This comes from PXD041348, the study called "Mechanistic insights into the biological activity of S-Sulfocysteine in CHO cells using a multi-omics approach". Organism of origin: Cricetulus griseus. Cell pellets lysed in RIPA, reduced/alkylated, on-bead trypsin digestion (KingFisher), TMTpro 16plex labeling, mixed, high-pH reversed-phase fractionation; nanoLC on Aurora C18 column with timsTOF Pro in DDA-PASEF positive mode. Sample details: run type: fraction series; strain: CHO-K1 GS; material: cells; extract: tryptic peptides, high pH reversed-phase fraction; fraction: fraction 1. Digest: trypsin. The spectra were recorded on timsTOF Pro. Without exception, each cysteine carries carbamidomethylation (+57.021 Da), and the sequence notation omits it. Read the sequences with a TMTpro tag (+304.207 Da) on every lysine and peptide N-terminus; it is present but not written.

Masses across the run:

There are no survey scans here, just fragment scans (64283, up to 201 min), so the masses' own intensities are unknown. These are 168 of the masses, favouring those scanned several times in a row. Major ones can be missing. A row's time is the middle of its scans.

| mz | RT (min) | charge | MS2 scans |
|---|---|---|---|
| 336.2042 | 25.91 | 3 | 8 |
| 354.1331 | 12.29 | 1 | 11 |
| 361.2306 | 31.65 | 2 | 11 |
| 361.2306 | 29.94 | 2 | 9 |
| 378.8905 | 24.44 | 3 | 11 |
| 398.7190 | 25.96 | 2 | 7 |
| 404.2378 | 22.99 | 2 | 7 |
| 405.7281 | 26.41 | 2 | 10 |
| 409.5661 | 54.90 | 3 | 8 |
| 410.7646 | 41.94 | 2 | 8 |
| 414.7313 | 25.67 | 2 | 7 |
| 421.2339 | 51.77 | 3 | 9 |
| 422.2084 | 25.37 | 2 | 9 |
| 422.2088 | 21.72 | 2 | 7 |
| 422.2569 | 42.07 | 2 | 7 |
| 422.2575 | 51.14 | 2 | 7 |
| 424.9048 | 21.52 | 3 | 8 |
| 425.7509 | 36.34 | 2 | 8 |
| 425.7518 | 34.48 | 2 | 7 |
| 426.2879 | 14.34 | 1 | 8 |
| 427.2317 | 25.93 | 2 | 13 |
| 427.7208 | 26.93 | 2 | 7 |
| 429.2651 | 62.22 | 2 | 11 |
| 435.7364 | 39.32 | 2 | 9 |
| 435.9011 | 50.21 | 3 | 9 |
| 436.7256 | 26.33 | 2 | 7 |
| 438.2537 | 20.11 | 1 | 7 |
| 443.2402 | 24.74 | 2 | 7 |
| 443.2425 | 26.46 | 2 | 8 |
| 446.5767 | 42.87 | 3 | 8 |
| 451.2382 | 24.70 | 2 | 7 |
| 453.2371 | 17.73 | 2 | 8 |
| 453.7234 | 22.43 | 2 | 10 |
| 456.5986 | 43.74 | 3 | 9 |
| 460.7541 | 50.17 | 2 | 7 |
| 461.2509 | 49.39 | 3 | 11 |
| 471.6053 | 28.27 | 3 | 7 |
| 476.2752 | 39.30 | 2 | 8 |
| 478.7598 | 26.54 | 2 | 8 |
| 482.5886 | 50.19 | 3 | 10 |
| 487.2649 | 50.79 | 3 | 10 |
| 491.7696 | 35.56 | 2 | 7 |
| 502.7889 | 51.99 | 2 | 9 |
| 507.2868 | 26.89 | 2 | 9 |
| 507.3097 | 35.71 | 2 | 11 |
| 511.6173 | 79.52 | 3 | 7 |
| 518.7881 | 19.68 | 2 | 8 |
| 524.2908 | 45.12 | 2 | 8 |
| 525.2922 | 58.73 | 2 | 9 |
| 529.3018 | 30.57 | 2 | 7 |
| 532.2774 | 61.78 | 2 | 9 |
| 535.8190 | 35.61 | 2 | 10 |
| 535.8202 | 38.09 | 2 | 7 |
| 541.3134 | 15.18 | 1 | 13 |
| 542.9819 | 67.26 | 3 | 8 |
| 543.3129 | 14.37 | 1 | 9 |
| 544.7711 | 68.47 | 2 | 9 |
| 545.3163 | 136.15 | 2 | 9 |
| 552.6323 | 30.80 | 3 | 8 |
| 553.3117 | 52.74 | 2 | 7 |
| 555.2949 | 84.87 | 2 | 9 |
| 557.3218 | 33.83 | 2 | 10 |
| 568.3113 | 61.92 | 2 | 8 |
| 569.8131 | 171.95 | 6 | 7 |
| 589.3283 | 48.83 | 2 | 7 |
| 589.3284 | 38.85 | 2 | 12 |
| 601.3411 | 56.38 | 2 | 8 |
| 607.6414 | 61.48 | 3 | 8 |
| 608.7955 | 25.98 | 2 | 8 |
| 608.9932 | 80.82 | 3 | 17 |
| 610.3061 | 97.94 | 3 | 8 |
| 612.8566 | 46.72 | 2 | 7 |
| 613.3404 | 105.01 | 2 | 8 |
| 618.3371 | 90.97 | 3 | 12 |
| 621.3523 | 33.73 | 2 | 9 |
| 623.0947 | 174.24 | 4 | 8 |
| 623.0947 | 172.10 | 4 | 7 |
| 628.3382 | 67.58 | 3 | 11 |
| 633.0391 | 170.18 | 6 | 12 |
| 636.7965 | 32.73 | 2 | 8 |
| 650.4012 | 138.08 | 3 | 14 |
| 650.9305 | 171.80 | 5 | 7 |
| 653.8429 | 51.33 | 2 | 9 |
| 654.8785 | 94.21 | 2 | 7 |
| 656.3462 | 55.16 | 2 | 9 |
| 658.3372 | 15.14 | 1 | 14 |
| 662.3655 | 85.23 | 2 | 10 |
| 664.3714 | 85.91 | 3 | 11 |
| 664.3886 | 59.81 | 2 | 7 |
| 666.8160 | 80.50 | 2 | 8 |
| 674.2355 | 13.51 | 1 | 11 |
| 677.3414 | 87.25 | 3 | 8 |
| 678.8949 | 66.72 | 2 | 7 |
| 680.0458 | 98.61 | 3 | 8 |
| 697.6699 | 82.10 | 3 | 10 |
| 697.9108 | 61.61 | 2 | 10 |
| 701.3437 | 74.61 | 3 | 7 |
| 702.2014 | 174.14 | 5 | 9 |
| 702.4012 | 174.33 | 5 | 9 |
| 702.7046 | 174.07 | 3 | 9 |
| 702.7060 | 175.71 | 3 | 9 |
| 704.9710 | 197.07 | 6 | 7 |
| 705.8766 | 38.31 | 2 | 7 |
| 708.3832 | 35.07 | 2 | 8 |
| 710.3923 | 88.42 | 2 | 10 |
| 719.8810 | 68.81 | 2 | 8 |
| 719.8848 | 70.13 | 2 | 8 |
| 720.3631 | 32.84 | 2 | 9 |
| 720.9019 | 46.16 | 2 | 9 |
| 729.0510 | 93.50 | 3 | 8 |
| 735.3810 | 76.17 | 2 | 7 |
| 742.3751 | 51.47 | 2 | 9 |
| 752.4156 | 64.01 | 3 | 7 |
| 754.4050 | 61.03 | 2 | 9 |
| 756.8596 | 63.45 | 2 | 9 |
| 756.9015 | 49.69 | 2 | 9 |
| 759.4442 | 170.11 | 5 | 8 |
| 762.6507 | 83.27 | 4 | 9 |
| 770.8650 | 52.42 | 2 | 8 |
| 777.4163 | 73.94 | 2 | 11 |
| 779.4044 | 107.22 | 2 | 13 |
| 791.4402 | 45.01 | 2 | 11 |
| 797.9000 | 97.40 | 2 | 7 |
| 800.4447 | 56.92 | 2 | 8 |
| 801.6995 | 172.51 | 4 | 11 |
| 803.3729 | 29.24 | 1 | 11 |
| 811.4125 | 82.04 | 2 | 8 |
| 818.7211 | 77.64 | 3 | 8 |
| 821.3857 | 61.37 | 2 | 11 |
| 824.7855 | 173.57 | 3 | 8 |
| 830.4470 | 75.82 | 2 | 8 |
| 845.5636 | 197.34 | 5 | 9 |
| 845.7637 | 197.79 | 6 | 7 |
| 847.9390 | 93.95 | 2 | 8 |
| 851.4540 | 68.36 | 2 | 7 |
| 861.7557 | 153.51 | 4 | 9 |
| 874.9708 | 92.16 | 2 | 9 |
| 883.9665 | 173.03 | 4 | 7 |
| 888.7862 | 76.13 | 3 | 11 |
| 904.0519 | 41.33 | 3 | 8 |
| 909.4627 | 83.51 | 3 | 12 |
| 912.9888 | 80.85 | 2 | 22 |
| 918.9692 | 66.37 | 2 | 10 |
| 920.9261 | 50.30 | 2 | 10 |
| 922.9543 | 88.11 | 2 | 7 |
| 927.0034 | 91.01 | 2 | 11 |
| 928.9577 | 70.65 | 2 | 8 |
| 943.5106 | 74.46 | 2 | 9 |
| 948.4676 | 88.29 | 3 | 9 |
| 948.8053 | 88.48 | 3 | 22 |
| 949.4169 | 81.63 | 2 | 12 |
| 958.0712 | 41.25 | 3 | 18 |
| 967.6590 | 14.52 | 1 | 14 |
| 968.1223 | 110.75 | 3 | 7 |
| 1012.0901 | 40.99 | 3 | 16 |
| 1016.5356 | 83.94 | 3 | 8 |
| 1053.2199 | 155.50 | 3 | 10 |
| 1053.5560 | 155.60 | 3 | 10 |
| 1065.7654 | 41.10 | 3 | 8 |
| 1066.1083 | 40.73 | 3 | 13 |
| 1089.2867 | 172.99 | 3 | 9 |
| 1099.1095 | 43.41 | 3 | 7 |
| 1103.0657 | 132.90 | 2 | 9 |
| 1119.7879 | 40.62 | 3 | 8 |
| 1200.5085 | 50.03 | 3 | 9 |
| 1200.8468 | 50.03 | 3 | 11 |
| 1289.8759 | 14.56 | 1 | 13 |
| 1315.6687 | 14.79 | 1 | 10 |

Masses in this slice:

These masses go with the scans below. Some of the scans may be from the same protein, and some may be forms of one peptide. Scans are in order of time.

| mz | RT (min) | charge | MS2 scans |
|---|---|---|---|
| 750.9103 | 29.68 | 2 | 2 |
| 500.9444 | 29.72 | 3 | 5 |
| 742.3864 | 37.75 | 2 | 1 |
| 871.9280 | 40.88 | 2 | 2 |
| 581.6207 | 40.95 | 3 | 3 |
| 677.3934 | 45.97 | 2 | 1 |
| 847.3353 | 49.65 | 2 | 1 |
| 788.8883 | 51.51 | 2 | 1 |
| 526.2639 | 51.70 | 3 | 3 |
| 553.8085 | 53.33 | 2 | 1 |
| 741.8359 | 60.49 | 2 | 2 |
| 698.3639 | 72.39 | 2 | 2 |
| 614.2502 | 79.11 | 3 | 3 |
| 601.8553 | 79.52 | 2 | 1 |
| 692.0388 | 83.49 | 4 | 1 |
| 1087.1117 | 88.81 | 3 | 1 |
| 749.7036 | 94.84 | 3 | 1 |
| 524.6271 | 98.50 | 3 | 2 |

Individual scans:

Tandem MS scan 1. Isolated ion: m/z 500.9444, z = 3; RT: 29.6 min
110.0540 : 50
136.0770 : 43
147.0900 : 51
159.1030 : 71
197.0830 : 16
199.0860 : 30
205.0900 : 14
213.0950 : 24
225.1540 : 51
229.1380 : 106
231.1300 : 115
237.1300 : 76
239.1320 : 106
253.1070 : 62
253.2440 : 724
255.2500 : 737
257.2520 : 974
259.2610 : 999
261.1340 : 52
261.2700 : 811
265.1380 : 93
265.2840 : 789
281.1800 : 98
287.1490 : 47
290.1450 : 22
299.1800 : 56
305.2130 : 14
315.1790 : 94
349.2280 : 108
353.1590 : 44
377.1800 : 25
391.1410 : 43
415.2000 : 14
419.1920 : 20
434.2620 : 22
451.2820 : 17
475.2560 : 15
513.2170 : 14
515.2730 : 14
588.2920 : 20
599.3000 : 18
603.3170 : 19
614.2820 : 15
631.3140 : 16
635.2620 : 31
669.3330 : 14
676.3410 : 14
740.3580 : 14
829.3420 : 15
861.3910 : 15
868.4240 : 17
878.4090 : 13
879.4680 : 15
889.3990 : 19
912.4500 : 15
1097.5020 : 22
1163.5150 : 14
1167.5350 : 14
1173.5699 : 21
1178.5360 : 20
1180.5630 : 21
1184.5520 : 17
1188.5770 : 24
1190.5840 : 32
Peptide call: EKSEEDR, fairly confident, 90%
Source protein: ATPase inhibitor, mitochondrial (Atp5if1, G3H1Z3)
Matched peaks: y5 at 635.2620; b1 at 434.2620; y2 at 290.1450; y3 at 419.1920; intact tag at 305.2130

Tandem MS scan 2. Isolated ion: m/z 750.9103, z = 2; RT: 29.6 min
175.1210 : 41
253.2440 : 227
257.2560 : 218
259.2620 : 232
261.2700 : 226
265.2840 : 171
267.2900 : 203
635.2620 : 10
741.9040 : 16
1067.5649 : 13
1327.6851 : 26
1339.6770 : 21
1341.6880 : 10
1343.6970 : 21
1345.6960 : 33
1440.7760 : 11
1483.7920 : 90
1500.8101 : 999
Peptide call: EKSEEDR, fairly confident, 90%
Source protein: ATPase inhibitor, mitochondrial (Atp5if1, G3H1Z3)
Matched peaks: precursor at 1500.8101; y1 at 175.1210; precursor-H2O++ at 741.9040; y6 at 1067.5649; y5 at 635.2620

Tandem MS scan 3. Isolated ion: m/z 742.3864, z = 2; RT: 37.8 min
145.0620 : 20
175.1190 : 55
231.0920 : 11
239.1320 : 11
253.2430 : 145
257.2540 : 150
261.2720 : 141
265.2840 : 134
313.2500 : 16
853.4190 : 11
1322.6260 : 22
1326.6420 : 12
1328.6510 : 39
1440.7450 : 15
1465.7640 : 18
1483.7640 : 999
Peptide call: SSGSTESGAGAIR, tentative, 60%
Source protein: ATPase inhibitor, mitochondrial (Atp5if1, G3H1Z3), if the peptide is right
Matched peaks: precursor at 1483.7640; y1 at 175.1190; b6 at 853.4190

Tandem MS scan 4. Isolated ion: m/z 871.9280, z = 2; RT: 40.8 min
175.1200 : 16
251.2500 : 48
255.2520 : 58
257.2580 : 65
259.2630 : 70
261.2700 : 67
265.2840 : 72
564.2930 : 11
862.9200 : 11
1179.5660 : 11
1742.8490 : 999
Peptide call: GSDSSGSTESGAGAIR, tentative, 60%
Source protein: ATPase inhibitor, mitochondrial (Atp5if1, G3H1Z3), if the peptide is right
Matched peaks: precursor at 1742.8490; y1 at 175.1200; b3 at 564.2930; y13 at 1179.5660; precursor-H2O++ at 862.9200

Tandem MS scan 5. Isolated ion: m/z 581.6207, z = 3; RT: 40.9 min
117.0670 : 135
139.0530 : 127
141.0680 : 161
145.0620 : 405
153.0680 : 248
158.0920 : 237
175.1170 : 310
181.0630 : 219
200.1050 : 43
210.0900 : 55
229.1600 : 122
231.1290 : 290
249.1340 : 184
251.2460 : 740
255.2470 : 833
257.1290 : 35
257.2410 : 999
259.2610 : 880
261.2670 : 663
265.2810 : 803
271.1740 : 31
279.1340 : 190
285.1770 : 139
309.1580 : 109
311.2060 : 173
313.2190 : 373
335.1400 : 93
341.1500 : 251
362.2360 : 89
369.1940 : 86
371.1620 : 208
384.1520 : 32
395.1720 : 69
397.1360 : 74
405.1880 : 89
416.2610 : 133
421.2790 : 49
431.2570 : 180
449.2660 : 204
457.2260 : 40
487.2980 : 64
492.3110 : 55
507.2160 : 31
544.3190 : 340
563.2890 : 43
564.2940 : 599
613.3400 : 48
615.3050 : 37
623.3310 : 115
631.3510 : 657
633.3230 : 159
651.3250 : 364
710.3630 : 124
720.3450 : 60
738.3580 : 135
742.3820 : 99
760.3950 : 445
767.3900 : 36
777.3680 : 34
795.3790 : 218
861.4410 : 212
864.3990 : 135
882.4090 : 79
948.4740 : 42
Peptide call: GSDSSGSTESGAGAIR, confident, 99%
Source protein: ATPase inhibitor, mitochondrial (Atp5if1, G3H1Z3)
Matched peaks: y7 at 631.3510; b3 at 564.2940; y8 at 760.3950; b4 at 651.3250; y6 at 544.3190; y1 at 175.1170; y1-NH3 at 158.0920; b6 at 795.3790; y9 at 861.4410; b2 at 449.2660; b2-H2O at 431.2570; b5 at 738.3580; b7-H2O at 864.3990; y4 at 416.2610; a5 at 710.3630; a4 at 623.3310; y8-H2O at 742.3820; b1 at 362.2360; b7 at 882.4090; y5 at 487.2980; b5-H2O at 720.3450; y7-H2O at 613.3400; y10 at 948.4740; b6-H2O at 777.3680; y2-NH3 at 271.1740

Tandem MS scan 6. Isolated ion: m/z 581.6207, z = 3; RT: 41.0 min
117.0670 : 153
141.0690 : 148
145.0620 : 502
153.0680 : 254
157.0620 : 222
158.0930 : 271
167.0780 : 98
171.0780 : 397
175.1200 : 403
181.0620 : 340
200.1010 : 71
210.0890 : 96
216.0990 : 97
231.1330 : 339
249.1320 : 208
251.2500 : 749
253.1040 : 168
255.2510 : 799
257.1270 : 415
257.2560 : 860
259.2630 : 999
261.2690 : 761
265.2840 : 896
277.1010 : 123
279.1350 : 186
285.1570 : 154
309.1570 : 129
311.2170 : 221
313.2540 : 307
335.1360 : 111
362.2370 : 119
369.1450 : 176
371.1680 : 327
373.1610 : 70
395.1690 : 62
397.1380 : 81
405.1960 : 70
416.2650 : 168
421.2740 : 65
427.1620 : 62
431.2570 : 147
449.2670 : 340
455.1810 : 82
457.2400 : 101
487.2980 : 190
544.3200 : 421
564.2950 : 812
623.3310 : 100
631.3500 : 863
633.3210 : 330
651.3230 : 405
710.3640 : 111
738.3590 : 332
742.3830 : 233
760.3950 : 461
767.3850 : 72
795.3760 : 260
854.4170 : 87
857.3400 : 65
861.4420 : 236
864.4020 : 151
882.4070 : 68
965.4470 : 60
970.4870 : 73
The same precursor as scan 5 and at about the same time. Shared peaks include scan 5's b7, y1, y4, y5, y6, y7, y8 and y9.
Peptide call: GSDSSGSTESGAGAIR, confident, 99%
Source protein: ATPase inhibitor, mitochondrial (Atp5if1, G3H1Z3)
Matched peaks: y7 at 631.3500; b3 at 564.2950; y8 at 760.3950; y6 at 544.3200; b4 at 651.3230; y1 at 175.1200; b2 at 449.2670; b5 at 738.3590; b4-H2O at 633.3210; y1-NH3 at 158.0930; b6 at 795.3760; y9 at 861.4420; y8-H2O at 742.3830; y5 at 487.2980; y4 at 416.2650; b7-H2O at 864.4020; b2-H2O at 431.2570; b1 at 362.2370; a5 at 710.3640; a4 at 623.3310; SGA internal at 216.0990; a7 at 854.4170; a6 at 767.3850; AGA internal at 200.1010; b7 at 882.4070; a2 at 421.2740; b8-H2O at 965.4470

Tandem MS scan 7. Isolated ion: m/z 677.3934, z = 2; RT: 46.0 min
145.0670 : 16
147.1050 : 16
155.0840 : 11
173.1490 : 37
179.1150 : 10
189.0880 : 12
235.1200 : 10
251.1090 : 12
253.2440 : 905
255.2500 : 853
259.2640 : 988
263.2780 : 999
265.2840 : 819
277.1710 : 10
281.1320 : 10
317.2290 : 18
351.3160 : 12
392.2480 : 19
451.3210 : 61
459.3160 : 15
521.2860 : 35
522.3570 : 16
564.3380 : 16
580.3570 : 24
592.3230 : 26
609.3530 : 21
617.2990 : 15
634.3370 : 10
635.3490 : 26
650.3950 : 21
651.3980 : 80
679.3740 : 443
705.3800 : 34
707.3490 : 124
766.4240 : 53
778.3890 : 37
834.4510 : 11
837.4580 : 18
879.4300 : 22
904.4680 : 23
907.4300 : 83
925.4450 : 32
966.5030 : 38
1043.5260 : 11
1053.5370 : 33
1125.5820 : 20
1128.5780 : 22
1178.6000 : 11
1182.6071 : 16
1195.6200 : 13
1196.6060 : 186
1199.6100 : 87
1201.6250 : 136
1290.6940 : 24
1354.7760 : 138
Peptide call: unidentified

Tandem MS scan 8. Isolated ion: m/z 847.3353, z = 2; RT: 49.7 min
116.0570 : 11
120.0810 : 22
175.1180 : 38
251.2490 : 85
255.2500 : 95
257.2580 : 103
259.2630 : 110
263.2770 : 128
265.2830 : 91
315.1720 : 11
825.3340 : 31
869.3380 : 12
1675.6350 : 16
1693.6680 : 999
Peptide call: CECDNFNCDR, tentative, 60%
Source protein: Integrin beta (Itgb1, G3HZ55), if the peptide is right
Matched peaks: precursor at 1693.6680; y1 at 175.1180; y6 at 825.3340; imm. F at 120.0810; b4 at 869.3380

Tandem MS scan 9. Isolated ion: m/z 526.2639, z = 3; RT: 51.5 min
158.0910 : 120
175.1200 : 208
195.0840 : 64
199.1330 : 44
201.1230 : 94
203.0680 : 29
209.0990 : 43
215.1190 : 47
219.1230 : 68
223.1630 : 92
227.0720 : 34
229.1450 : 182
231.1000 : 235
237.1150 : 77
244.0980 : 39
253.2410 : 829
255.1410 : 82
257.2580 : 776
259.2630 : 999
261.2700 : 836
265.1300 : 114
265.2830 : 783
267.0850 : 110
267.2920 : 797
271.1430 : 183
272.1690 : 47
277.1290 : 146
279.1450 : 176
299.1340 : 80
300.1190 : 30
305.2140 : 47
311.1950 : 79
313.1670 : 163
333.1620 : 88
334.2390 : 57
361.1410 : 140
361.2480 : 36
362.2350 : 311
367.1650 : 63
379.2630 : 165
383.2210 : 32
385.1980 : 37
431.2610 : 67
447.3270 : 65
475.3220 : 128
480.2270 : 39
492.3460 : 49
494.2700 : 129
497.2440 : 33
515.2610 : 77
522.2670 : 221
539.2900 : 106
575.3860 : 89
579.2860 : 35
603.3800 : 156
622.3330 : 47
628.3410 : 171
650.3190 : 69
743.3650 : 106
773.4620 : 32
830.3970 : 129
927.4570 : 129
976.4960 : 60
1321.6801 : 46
Peptide call: GCQPSDIENPR, confident, 99%
Source protein: Integrin beta (Itgb1, G3HZ55)
Matched peaks: b1 at 362.2350; b2 at 522.2670; y1 at 175.1200; y5 at 628.3410; a2 at 494.2700; y7 at 830.3970; y8 at 927.4570; y1-NH3 at 158.0910; y6 at 743.3650; y2-NH3 at 255.1410; y4 at 515.2610; b3 at 650.3190; a1 at 334.2390; intact tag at 305.2140; a3 at 622.3330; y2 at 272.1690; y4-H2O at 497.2440

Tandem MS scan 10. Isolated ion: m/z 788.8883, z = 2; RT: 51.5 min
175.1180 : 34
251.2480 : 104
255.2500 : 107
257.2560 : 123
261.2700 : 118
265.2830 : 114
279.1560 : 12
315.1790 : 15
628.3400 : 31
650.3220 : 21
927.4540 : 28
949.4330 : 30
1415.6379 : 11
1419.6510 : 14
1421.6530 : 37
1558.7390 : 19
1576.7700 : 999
The same neutral mass as scan 9, in a different charge state and at about the same time. Recurring here: that scan's b3, y1, y5 and y8.
Peptide call: GCQPSDIENPR, fairly confident, 90%
Source protein: Integrin beta (Itgb1, G3HZ55)
Matched peaks: precursor at 1576.7700; y1 at 175.1180; y5 at 628.3400; b6 at 949.4330; y8 at 927.4540; b3 at 650.3220

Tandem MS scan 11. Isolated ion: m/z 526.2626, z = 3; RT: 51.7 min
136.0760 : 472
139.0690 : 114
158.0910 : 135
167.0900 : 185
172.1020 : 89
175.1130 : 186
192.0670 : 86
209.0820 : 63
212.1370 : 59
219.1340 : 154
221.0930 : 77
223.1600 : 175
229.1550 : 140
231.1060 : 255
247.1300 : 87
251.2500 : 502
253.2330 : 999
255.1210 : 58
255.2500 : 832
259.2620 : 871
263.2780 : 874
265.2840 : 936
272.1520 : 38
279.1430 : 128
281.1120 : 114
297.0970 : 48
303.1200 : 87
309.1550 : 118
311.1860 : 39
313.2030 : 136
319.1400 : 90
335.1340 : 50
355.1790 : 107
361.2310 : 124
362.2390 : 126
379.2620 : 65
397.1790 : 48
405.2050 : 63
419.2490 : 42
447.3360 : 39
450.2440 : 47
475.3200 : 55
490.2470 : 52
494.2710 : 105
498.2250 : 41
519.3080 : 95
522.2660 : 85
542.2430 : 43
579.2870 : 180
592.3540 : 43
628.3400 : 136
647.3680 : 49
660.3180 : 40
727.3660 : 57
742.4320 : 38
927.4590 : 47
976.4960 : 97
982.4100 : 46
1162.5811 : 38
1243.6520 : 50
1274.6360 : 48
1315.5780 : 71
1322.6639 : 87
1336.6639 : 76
Same precursor as scan 9 and at about the same time. Recurring here: that scan's b1, b2, y5 and y8.
Peptide call: GCQPSDIENPR, fairly confident, 90%
Source protein: Integrin beta (Itgb1, G3HZ55)
Matched peaks: y5 at 628.3400; y1-NH3 at 158.0910; b1 at 362.2390; a2 at 494.2710; b2 at 522.2660; y8 at 927.4590; y4-NH3 at 498.2250

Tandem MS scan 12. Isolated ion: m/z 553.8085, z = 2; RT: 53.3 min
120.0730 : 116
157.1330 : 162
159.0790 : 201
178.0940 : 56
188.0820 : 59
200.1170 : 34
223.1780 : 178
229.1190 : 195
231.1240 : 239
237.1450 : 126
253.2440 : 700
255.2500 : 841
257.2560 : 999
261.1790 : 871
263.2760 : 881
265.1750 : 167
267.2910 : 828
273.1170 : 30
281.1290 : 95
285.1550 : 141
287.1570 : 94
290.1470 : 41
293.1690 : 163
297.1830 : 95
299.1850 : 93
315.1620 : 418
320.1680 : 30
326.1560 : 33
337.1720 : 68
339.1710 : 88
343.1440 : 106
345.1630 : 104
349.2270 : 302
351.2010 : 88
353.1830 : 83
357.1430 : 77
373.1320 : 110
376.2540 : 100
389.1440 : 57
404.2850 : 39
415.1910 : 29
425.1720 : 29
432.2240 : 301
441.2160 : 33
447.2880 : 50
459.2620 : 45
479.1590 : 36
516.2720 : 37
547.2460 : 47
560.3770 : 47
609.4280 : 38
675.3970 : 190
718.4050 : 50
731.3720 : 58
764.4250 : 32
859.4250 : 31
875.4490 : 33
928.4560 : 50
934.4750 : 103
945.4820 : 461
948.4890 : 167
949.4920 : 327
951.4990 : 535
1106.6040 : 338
Peptide call: AALDAADR, tentative, 60%
Source protein: CDP-diacylglycerol--inositol 3-phosphatidyltransferase (Cdipt, G3I4I8), if the peptide is right
Matched peaks: y4 at 432.2240; b4 at 675.3970; b1 at 376.2540; y7 at 731.3720; b2 at 447.2880; b3 at 560.3770; y5 at 547.2460; y2 at 290.1470; y2-NH3 at 273.1170; y4-NH3 at 415.1910

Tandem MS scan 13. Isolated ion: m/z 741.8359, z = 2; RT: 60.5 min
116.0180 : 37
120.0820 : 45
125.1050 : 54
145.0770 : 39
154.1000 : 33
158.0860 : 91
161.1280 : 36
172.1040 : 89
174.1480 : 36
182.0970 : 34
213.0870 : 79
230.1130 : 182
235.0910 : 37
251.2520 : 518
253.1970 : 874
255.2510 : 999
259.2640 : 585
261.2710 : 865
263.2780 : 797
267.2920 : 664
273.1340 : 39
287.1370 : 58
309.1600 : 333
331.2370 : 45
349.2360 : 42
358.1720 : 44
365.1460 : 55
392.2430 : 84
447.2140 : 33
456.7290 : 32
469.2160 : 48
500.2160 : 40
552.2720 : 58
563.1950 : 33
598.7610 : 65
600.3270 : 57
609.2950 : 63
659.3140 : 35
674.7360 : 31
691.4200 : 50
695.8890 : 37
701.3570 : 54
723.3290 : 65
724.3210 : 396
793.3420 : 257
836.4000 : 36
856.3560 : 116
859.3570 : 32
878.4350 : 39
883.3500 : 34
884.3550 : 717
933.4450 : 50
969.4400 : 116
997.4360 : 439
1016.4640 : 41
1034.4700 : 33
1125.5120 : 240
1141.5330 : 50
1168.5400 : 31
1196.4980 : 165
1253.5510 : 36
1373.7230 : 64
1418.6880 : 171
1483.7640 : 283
Peptide call: SCGDCIQAGPN, confident, 99%
Source protein: Integrin beta (Itgb1, G3HZ55)
Matched peaks: b5 at 884.3550; b6 at 997.4360; b4 at 724.3210; b7 at 1125.5120; y2 at 230.1130; y8-H2O at 856.3560; a6 at 969.4400; b1 at 392.2430; y2-NH3 at 213.0870; b3 at 609.2950; b2 at 552.2720; y3 at 287.1370; y4 at 358.1720; b9 at 1253.5510

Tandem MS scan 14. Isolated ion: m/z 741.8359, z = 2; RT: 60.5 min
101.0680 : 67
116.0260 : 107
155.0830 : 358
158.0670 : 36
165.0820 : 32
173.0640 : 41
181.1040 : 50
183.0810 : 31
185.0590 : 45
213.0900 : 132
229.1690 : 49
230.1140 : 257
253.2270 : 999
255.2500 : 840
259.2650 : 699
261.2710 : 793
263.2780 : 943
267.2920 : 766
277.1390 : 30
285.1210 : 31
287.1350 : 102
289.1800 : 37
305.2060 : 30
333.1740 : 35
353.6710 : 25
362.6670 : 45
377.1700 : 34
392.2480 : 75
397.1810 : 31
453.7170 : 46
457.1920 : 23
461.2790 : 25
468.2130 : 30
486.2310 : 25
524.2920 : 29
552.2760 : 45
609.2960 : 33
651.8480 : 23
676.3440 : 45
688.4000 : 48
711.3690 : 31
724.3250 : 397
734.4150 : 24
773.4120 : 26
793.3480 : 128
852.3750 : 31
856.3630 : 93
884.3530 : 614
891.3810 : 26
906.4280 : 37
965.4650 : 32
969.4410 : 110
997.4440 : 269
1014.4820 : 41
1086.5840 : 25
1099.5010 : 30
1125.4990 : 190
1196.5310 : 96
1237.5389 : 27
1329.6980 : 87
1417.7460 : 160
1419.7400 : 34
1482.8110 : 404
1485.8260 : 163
Same precursor as scan 13 and at about the same time. The peaks in common include scan 13's b2, b3, b4, b5, b6, b7, y2 and y3.
Peptide call: SCGDCIQAGPN, confident, 99%
Source protein: Integrin beta (Itgb1, G3HZ55)
Matched peaks: b5 at 884.3530; b4 at 724.3250; b6 at 997.4440; y2 at 230.1140; b7 at 1125.4990; y2-NH3 at 213.0900; a6 at 969.4410; y3 at 287.1350; b8 at 1196.5310; y8-H2O at 856.3630; b1 at 392.2480; b2 at 552.2760; b3 at 609.2960; y5 at 486.2310

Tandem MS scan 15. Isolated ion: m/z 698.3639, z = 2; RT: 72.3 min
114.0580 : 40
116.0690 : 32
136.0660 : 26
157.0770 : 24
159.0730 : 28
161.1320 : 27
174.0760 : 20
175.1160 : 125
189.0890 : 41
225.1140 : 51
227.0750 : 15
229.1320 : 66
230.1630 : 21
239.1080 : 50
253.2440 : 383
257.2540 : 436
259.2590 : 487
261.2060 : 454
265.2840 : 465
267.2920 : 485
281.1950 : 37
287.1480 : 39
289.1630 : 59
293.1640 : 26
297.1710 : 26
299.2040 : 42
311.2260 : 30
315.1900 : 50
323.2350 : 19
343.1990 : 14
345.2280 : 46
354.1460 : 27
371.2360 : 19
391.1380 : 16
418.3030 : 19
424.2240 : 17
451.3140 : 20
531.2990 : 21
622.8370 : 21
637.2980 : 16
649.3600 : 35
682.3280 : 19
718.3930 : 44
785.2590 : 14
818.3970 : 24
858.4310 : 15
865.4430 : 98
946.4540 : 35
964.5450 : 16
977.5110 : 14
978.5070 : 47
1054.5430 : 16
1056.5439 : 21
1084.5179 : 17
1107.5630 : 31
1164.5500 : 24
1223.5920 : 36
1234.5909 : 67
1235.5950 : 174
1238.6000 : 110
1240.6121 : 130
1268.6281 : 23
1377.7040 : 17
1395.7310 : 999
Peptide call: ICASEIENR, fairly confident, 90%
Source protein: Rho GTPase-activating protein 29 (Arhgap29, A0A8C2LFZ5)
Matched peaks: y1 at 175.1160; b5 at 865.4430; y2 at 289.1630; b6 at 978.5070; b4-H2O at 718.3930; b3 at 649.3600; b7 at 1107.5630; y7 at 818.3970; y4 at 531.2990; b1 at 418.3030

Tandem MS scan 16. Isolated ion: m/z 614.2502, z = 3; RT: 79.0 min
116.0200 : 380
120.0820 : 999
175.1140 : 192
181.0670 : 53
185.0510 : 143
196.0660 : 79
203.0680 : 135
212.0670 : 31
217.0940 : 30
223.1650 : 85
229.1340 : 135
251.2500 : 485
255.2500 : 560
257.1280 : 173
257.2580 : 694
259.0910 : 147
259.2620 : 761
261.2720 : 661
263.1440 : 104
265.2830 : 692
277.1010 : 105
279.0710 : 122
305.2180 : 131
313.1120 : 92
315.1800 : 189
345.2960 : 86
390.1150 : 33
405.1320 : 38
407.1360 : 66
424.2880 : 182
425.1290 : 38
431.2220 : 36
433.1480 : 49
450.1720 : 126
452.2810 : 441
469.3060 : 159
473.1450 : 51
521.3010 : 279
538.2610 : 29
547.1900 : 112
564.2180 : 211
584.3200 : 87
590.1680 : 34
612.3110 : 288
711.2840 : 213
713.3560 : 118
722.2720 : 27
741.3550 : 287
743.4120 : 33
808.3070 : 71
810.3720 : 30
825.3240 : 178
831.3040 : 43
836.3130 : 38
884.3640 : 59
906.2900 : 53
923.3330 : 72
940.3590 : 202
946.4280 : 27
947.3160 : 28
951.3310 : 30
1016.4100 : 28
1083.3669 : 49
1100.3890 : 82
Peptide call: FCECDNFNCDR, confident, 99%
Source protein: Integrin beta (Itgb1, G3HZ55)
Matched peaks: imm. F at 120.0820; b1 at 452.2810; b2 at 612.3110; b3 at 741.3550; y5 at 711.2840; y4 at 564.2180; y7 at 940.3590; a1 at 424.2880; y6 at 825.3240; y3 at 450.1720; a3 at 713.3560; y4-NH3 at 547.1900; a2 at 584.3200; y8 at 1100.3890; y7-NH3 at 923.3330; y6-NH3 at 808.3070; y3-NH3 at 433.1480; y8-NH3 at 1083.3669; b5 at 1016.4100

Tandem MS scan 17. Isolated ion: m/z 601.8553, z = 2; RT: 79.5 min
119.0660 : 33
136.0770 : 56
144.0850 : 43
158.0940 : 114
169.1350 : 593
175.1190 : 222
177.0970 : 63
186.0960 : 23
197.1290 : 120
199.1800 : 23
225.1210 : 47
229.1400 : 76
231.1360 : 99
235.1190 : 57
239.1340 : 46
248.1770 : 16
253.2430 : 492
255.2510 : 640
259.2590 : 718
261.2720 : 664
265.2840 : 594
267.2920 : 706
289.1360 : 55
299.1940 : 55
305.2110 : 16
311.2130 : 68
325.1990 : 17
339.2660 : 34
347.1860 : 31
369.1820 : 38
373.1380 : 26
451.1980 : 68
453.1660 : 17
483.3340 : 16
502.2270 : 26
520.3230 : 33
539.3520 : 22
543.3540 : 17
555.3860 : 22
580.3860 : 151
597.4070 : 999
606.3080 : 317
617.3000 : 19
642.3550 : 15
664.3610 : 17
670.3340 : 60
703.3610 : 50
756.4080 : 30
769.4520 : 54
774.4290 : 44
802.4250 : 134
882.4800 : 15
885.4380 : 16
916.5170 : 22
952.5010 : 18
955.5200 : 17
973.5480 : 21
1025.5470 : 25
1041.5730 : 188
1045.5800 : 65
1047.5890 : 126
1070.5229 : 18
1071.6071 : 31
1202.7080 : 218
Peptide call: EGDPVILR, fairly confident, 90%
Source protein: Ankyrin repeat domain-containing protein 16 (H671_3g8660, A0A061II23)
Matched peaks: y5 at 597.4070; b3 at 606.3080; y1 at 175.1190; precursor at 1202.7080; y5-NH3 at 580.3860; b5 at 802.4250; y1-NH3 at 158.0940; y7 at 769.4520; b4 at 703.3610; a5 at 774.4290; y4-NH3 at 483.3340

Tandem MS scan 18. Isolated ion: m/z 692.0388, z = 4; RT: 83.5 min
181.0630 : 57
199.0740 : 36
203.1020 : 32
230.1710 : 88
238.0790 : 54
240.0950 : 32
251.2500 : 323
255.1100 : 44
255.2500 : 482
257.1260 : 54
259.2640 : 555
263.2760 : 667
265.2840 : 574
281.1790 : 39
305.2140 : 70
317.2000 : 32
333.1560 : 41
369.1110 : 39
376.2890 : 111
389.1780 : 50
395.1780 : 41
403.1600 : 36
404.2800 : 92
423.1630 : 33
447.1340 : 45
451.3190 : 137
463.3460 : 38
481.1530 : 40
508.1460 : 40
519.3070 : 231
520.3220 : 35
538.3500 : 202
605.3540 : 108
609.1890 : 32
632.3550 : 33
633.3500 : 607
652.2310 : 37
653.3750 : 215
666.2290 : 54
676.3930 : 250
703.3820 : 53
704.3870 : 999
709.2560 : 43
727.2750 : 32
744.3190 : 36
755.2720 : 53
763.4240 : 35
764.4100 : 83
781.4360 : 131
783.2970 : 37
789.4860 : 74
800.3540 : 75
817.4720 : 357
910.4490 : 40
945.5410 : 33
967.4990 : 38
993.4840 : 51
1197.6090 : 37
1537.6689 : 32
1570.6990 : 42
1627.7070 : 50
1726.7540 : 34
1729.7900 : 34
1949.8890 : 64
Peptide call: not identified

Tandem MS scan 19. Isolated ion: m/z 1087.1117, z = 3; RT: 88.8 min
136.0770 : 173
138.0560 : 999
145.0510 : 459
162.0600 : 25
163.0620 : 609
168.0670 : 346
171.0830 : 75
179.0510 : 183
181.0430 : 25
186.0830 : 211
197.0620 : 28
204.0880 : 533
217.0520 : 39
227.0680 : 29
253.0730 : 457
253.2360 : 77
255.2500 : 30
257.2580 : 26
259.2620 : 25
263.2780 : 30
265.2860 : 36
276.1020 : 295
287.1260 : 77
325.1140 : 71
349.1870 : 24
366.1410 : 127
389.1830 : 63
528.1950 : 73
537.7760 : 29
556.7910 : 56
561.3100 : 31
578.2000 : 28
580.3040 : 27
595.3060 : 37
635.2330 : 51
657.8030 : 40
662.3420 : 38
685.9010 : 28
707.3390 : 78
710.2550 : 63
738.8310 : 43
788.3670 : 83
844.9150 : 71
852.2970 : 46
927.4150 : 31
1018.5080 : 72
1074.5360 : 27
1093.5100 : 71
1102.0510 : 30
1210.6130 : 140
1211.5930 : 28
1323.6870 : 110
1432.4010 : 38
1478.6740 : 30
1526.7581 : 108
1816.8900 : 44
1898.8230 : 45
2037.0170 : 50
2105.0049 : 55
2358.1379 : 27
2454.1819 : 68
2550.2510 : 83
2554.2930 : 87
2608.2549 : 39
Peptide call: none found

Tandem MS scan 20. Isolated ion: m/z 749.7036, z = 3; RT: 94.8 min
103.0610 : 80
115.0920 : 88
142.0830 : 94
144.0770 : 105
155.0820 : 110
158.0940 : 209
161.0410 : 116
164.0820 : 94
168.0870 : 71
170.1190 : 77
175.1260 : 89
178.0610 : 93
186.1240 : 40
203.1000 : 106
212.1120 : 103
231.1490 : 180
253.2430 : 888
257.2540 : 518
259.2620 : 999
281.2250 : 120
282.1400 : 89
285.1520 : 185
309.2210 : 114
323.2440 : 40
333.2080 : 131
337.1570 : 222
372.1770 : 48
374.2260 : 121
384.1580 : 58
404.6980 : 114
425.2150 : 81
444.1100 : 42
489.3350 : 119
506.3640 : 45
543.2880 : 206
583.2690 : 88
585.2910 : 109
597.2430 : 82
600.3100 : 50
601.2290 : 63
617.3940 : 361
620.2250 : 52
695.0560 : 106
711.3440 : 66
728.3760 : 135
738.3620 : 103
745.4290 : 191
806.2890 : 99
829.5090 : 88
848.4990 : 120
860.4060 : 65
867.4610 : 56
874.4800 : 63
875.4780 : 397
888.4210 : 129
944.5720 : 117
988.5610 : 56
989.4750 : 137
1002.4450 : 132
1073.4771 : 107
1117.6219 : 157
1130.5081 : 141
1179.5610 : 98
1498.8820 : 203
Peptide call: ALQEELEGAGGCQGPEAAR, confident, 99%
Source protein: Ankyrin repeat domain-containing protein 16 (H671_3g8660, A0A061II23)
Matched peaks: b5 at 875.4780; b3 at 617.3940; y1-NH3 at 158.0940; y5 at 543.2880; y12 at 1130.5081; y7 at 728.3760; y10 at 1002.4450; b2 at 489.3350; y11 at 1073.4771; y7-NH3 at 711.3440; b6 at 988.5610; y6 at 600.3100; EEL internal at 372.1770

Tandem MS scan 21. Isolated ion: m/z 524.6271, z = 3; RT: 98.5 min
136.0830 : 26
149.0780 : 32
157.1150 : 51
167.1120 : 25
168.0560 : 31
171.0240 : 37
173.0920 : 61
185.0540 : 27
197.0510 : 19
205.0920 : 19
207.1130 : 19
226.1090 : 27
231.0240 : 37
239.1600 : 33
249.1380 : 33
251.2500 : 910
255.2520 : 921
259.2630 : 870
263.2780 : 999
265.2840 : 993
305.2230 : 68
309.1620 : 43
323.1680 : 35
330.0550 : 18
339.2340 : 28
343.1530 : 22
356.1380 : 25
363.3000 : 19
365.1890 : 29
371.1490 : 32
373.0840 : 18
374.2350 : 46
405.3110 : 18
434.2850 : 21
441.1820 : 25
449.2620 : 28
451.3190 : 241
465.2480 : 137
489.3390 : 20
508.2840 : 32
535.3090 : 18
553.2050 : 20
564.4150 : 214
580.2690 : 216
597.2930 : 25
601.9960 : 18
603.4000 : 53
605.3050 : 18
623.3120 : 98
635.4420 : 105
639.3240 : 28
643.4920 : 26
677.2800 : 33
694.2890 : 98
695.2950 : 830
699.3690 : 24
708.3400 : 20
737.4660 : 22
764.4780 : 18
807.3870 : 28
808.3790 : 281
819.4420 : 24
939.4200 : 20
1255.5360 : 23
Peptide call: CDDLEALK, confident, 99%
Source protein: Integrin beta (Itgb1, G3HZ55)
Matched peaks: b3 at 695.2950; b4 at 808.3790; y1 at 451.3190; b2 at 580.2690; b1 at 465.2480; y3 at 635.4420; y4-NH3++ at 374.2350; b3-H2O at 677.2800; y1-NH3 at 434.2850; y4 at 764.4780

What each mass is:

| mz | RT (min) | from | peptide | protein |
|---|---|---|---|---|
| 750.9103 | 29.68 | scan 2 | EKSEEDR | Atp5if1 |
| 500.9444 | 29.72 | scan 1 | EKSEEDR | Atp5if1 |
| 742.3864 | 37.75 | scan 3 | SSGSTESGAGAIR (uncertain) | Atp5if1, if the peptide is right |
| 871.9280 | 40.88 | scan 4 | GSDSSGSTESGAGAIR (uncertain) | Atp5if1, if the peptide is right |
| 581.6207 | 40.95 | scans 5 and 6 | GSDSSGSTESGAGAIR | Atp5if1 |
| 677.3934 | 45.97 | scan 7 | unassigned | - |
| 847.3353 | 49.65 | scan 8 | CECDNFNCDR (uncertain) | Itgb1, if the peptide is right |
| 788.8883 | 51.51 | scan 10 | GCQPSDIENPR | Itgb1 |
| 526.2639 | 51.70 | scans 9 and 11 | GCQPSDIENPR | Itgb1 |
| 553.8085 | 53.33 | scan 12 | AALDAADR (uncertain) | Cdipt, if the peptide is right |
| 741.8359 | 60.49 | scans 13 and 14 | SCGDCIQAGPN | Itgb1 |
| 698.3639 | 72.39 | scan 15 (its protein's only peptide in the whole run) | ICASEIENR | Arhgap29 (rests on one peptide) |
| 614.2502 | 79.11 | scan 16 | FCECDNFNCDR | Itgb1 |
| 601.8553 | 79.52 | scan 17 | EGDPVILR | Ankyrin repeat domain-containing protein 16 (A0A061II23) |
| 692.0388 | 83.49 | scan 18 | unassigned | - |
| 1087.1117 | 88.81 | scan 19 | unassigned | - |
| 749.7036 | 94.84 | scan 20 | ALQEELEGAGGCQGPEAAR | Ankyrin repeat domain-containing protein 16 (A0A061II23) |
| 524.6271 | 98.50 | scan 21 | CDDLEALK | Itgb1 |

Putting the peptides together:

- Scans 1, 2, 5 and 6: 2 peptides of ATPase inhibitor, mitochondrial (Atp5if1, G3H1Z3). These scans cover residues 26-41 and 51-57 of its 106 residues. Scans 3 and 4 may belong here too.
- Scans 9, 10, 11, 13, 14, 16 and 21: 4 peptides of Integrin beta (Itgb1, G3HZ55). These scans cover residues 34-44, 64-71, 74-84 and 552-562 of its 798 residues. Scan 8 may belong here too.
- Scans 17 and 20: 2 peptides of Ankyrin repeat domain-containing protein 16 (H671_3g8660, A0A061II23). These scans cover residues 21-39 and 156-163 of its 399 residues.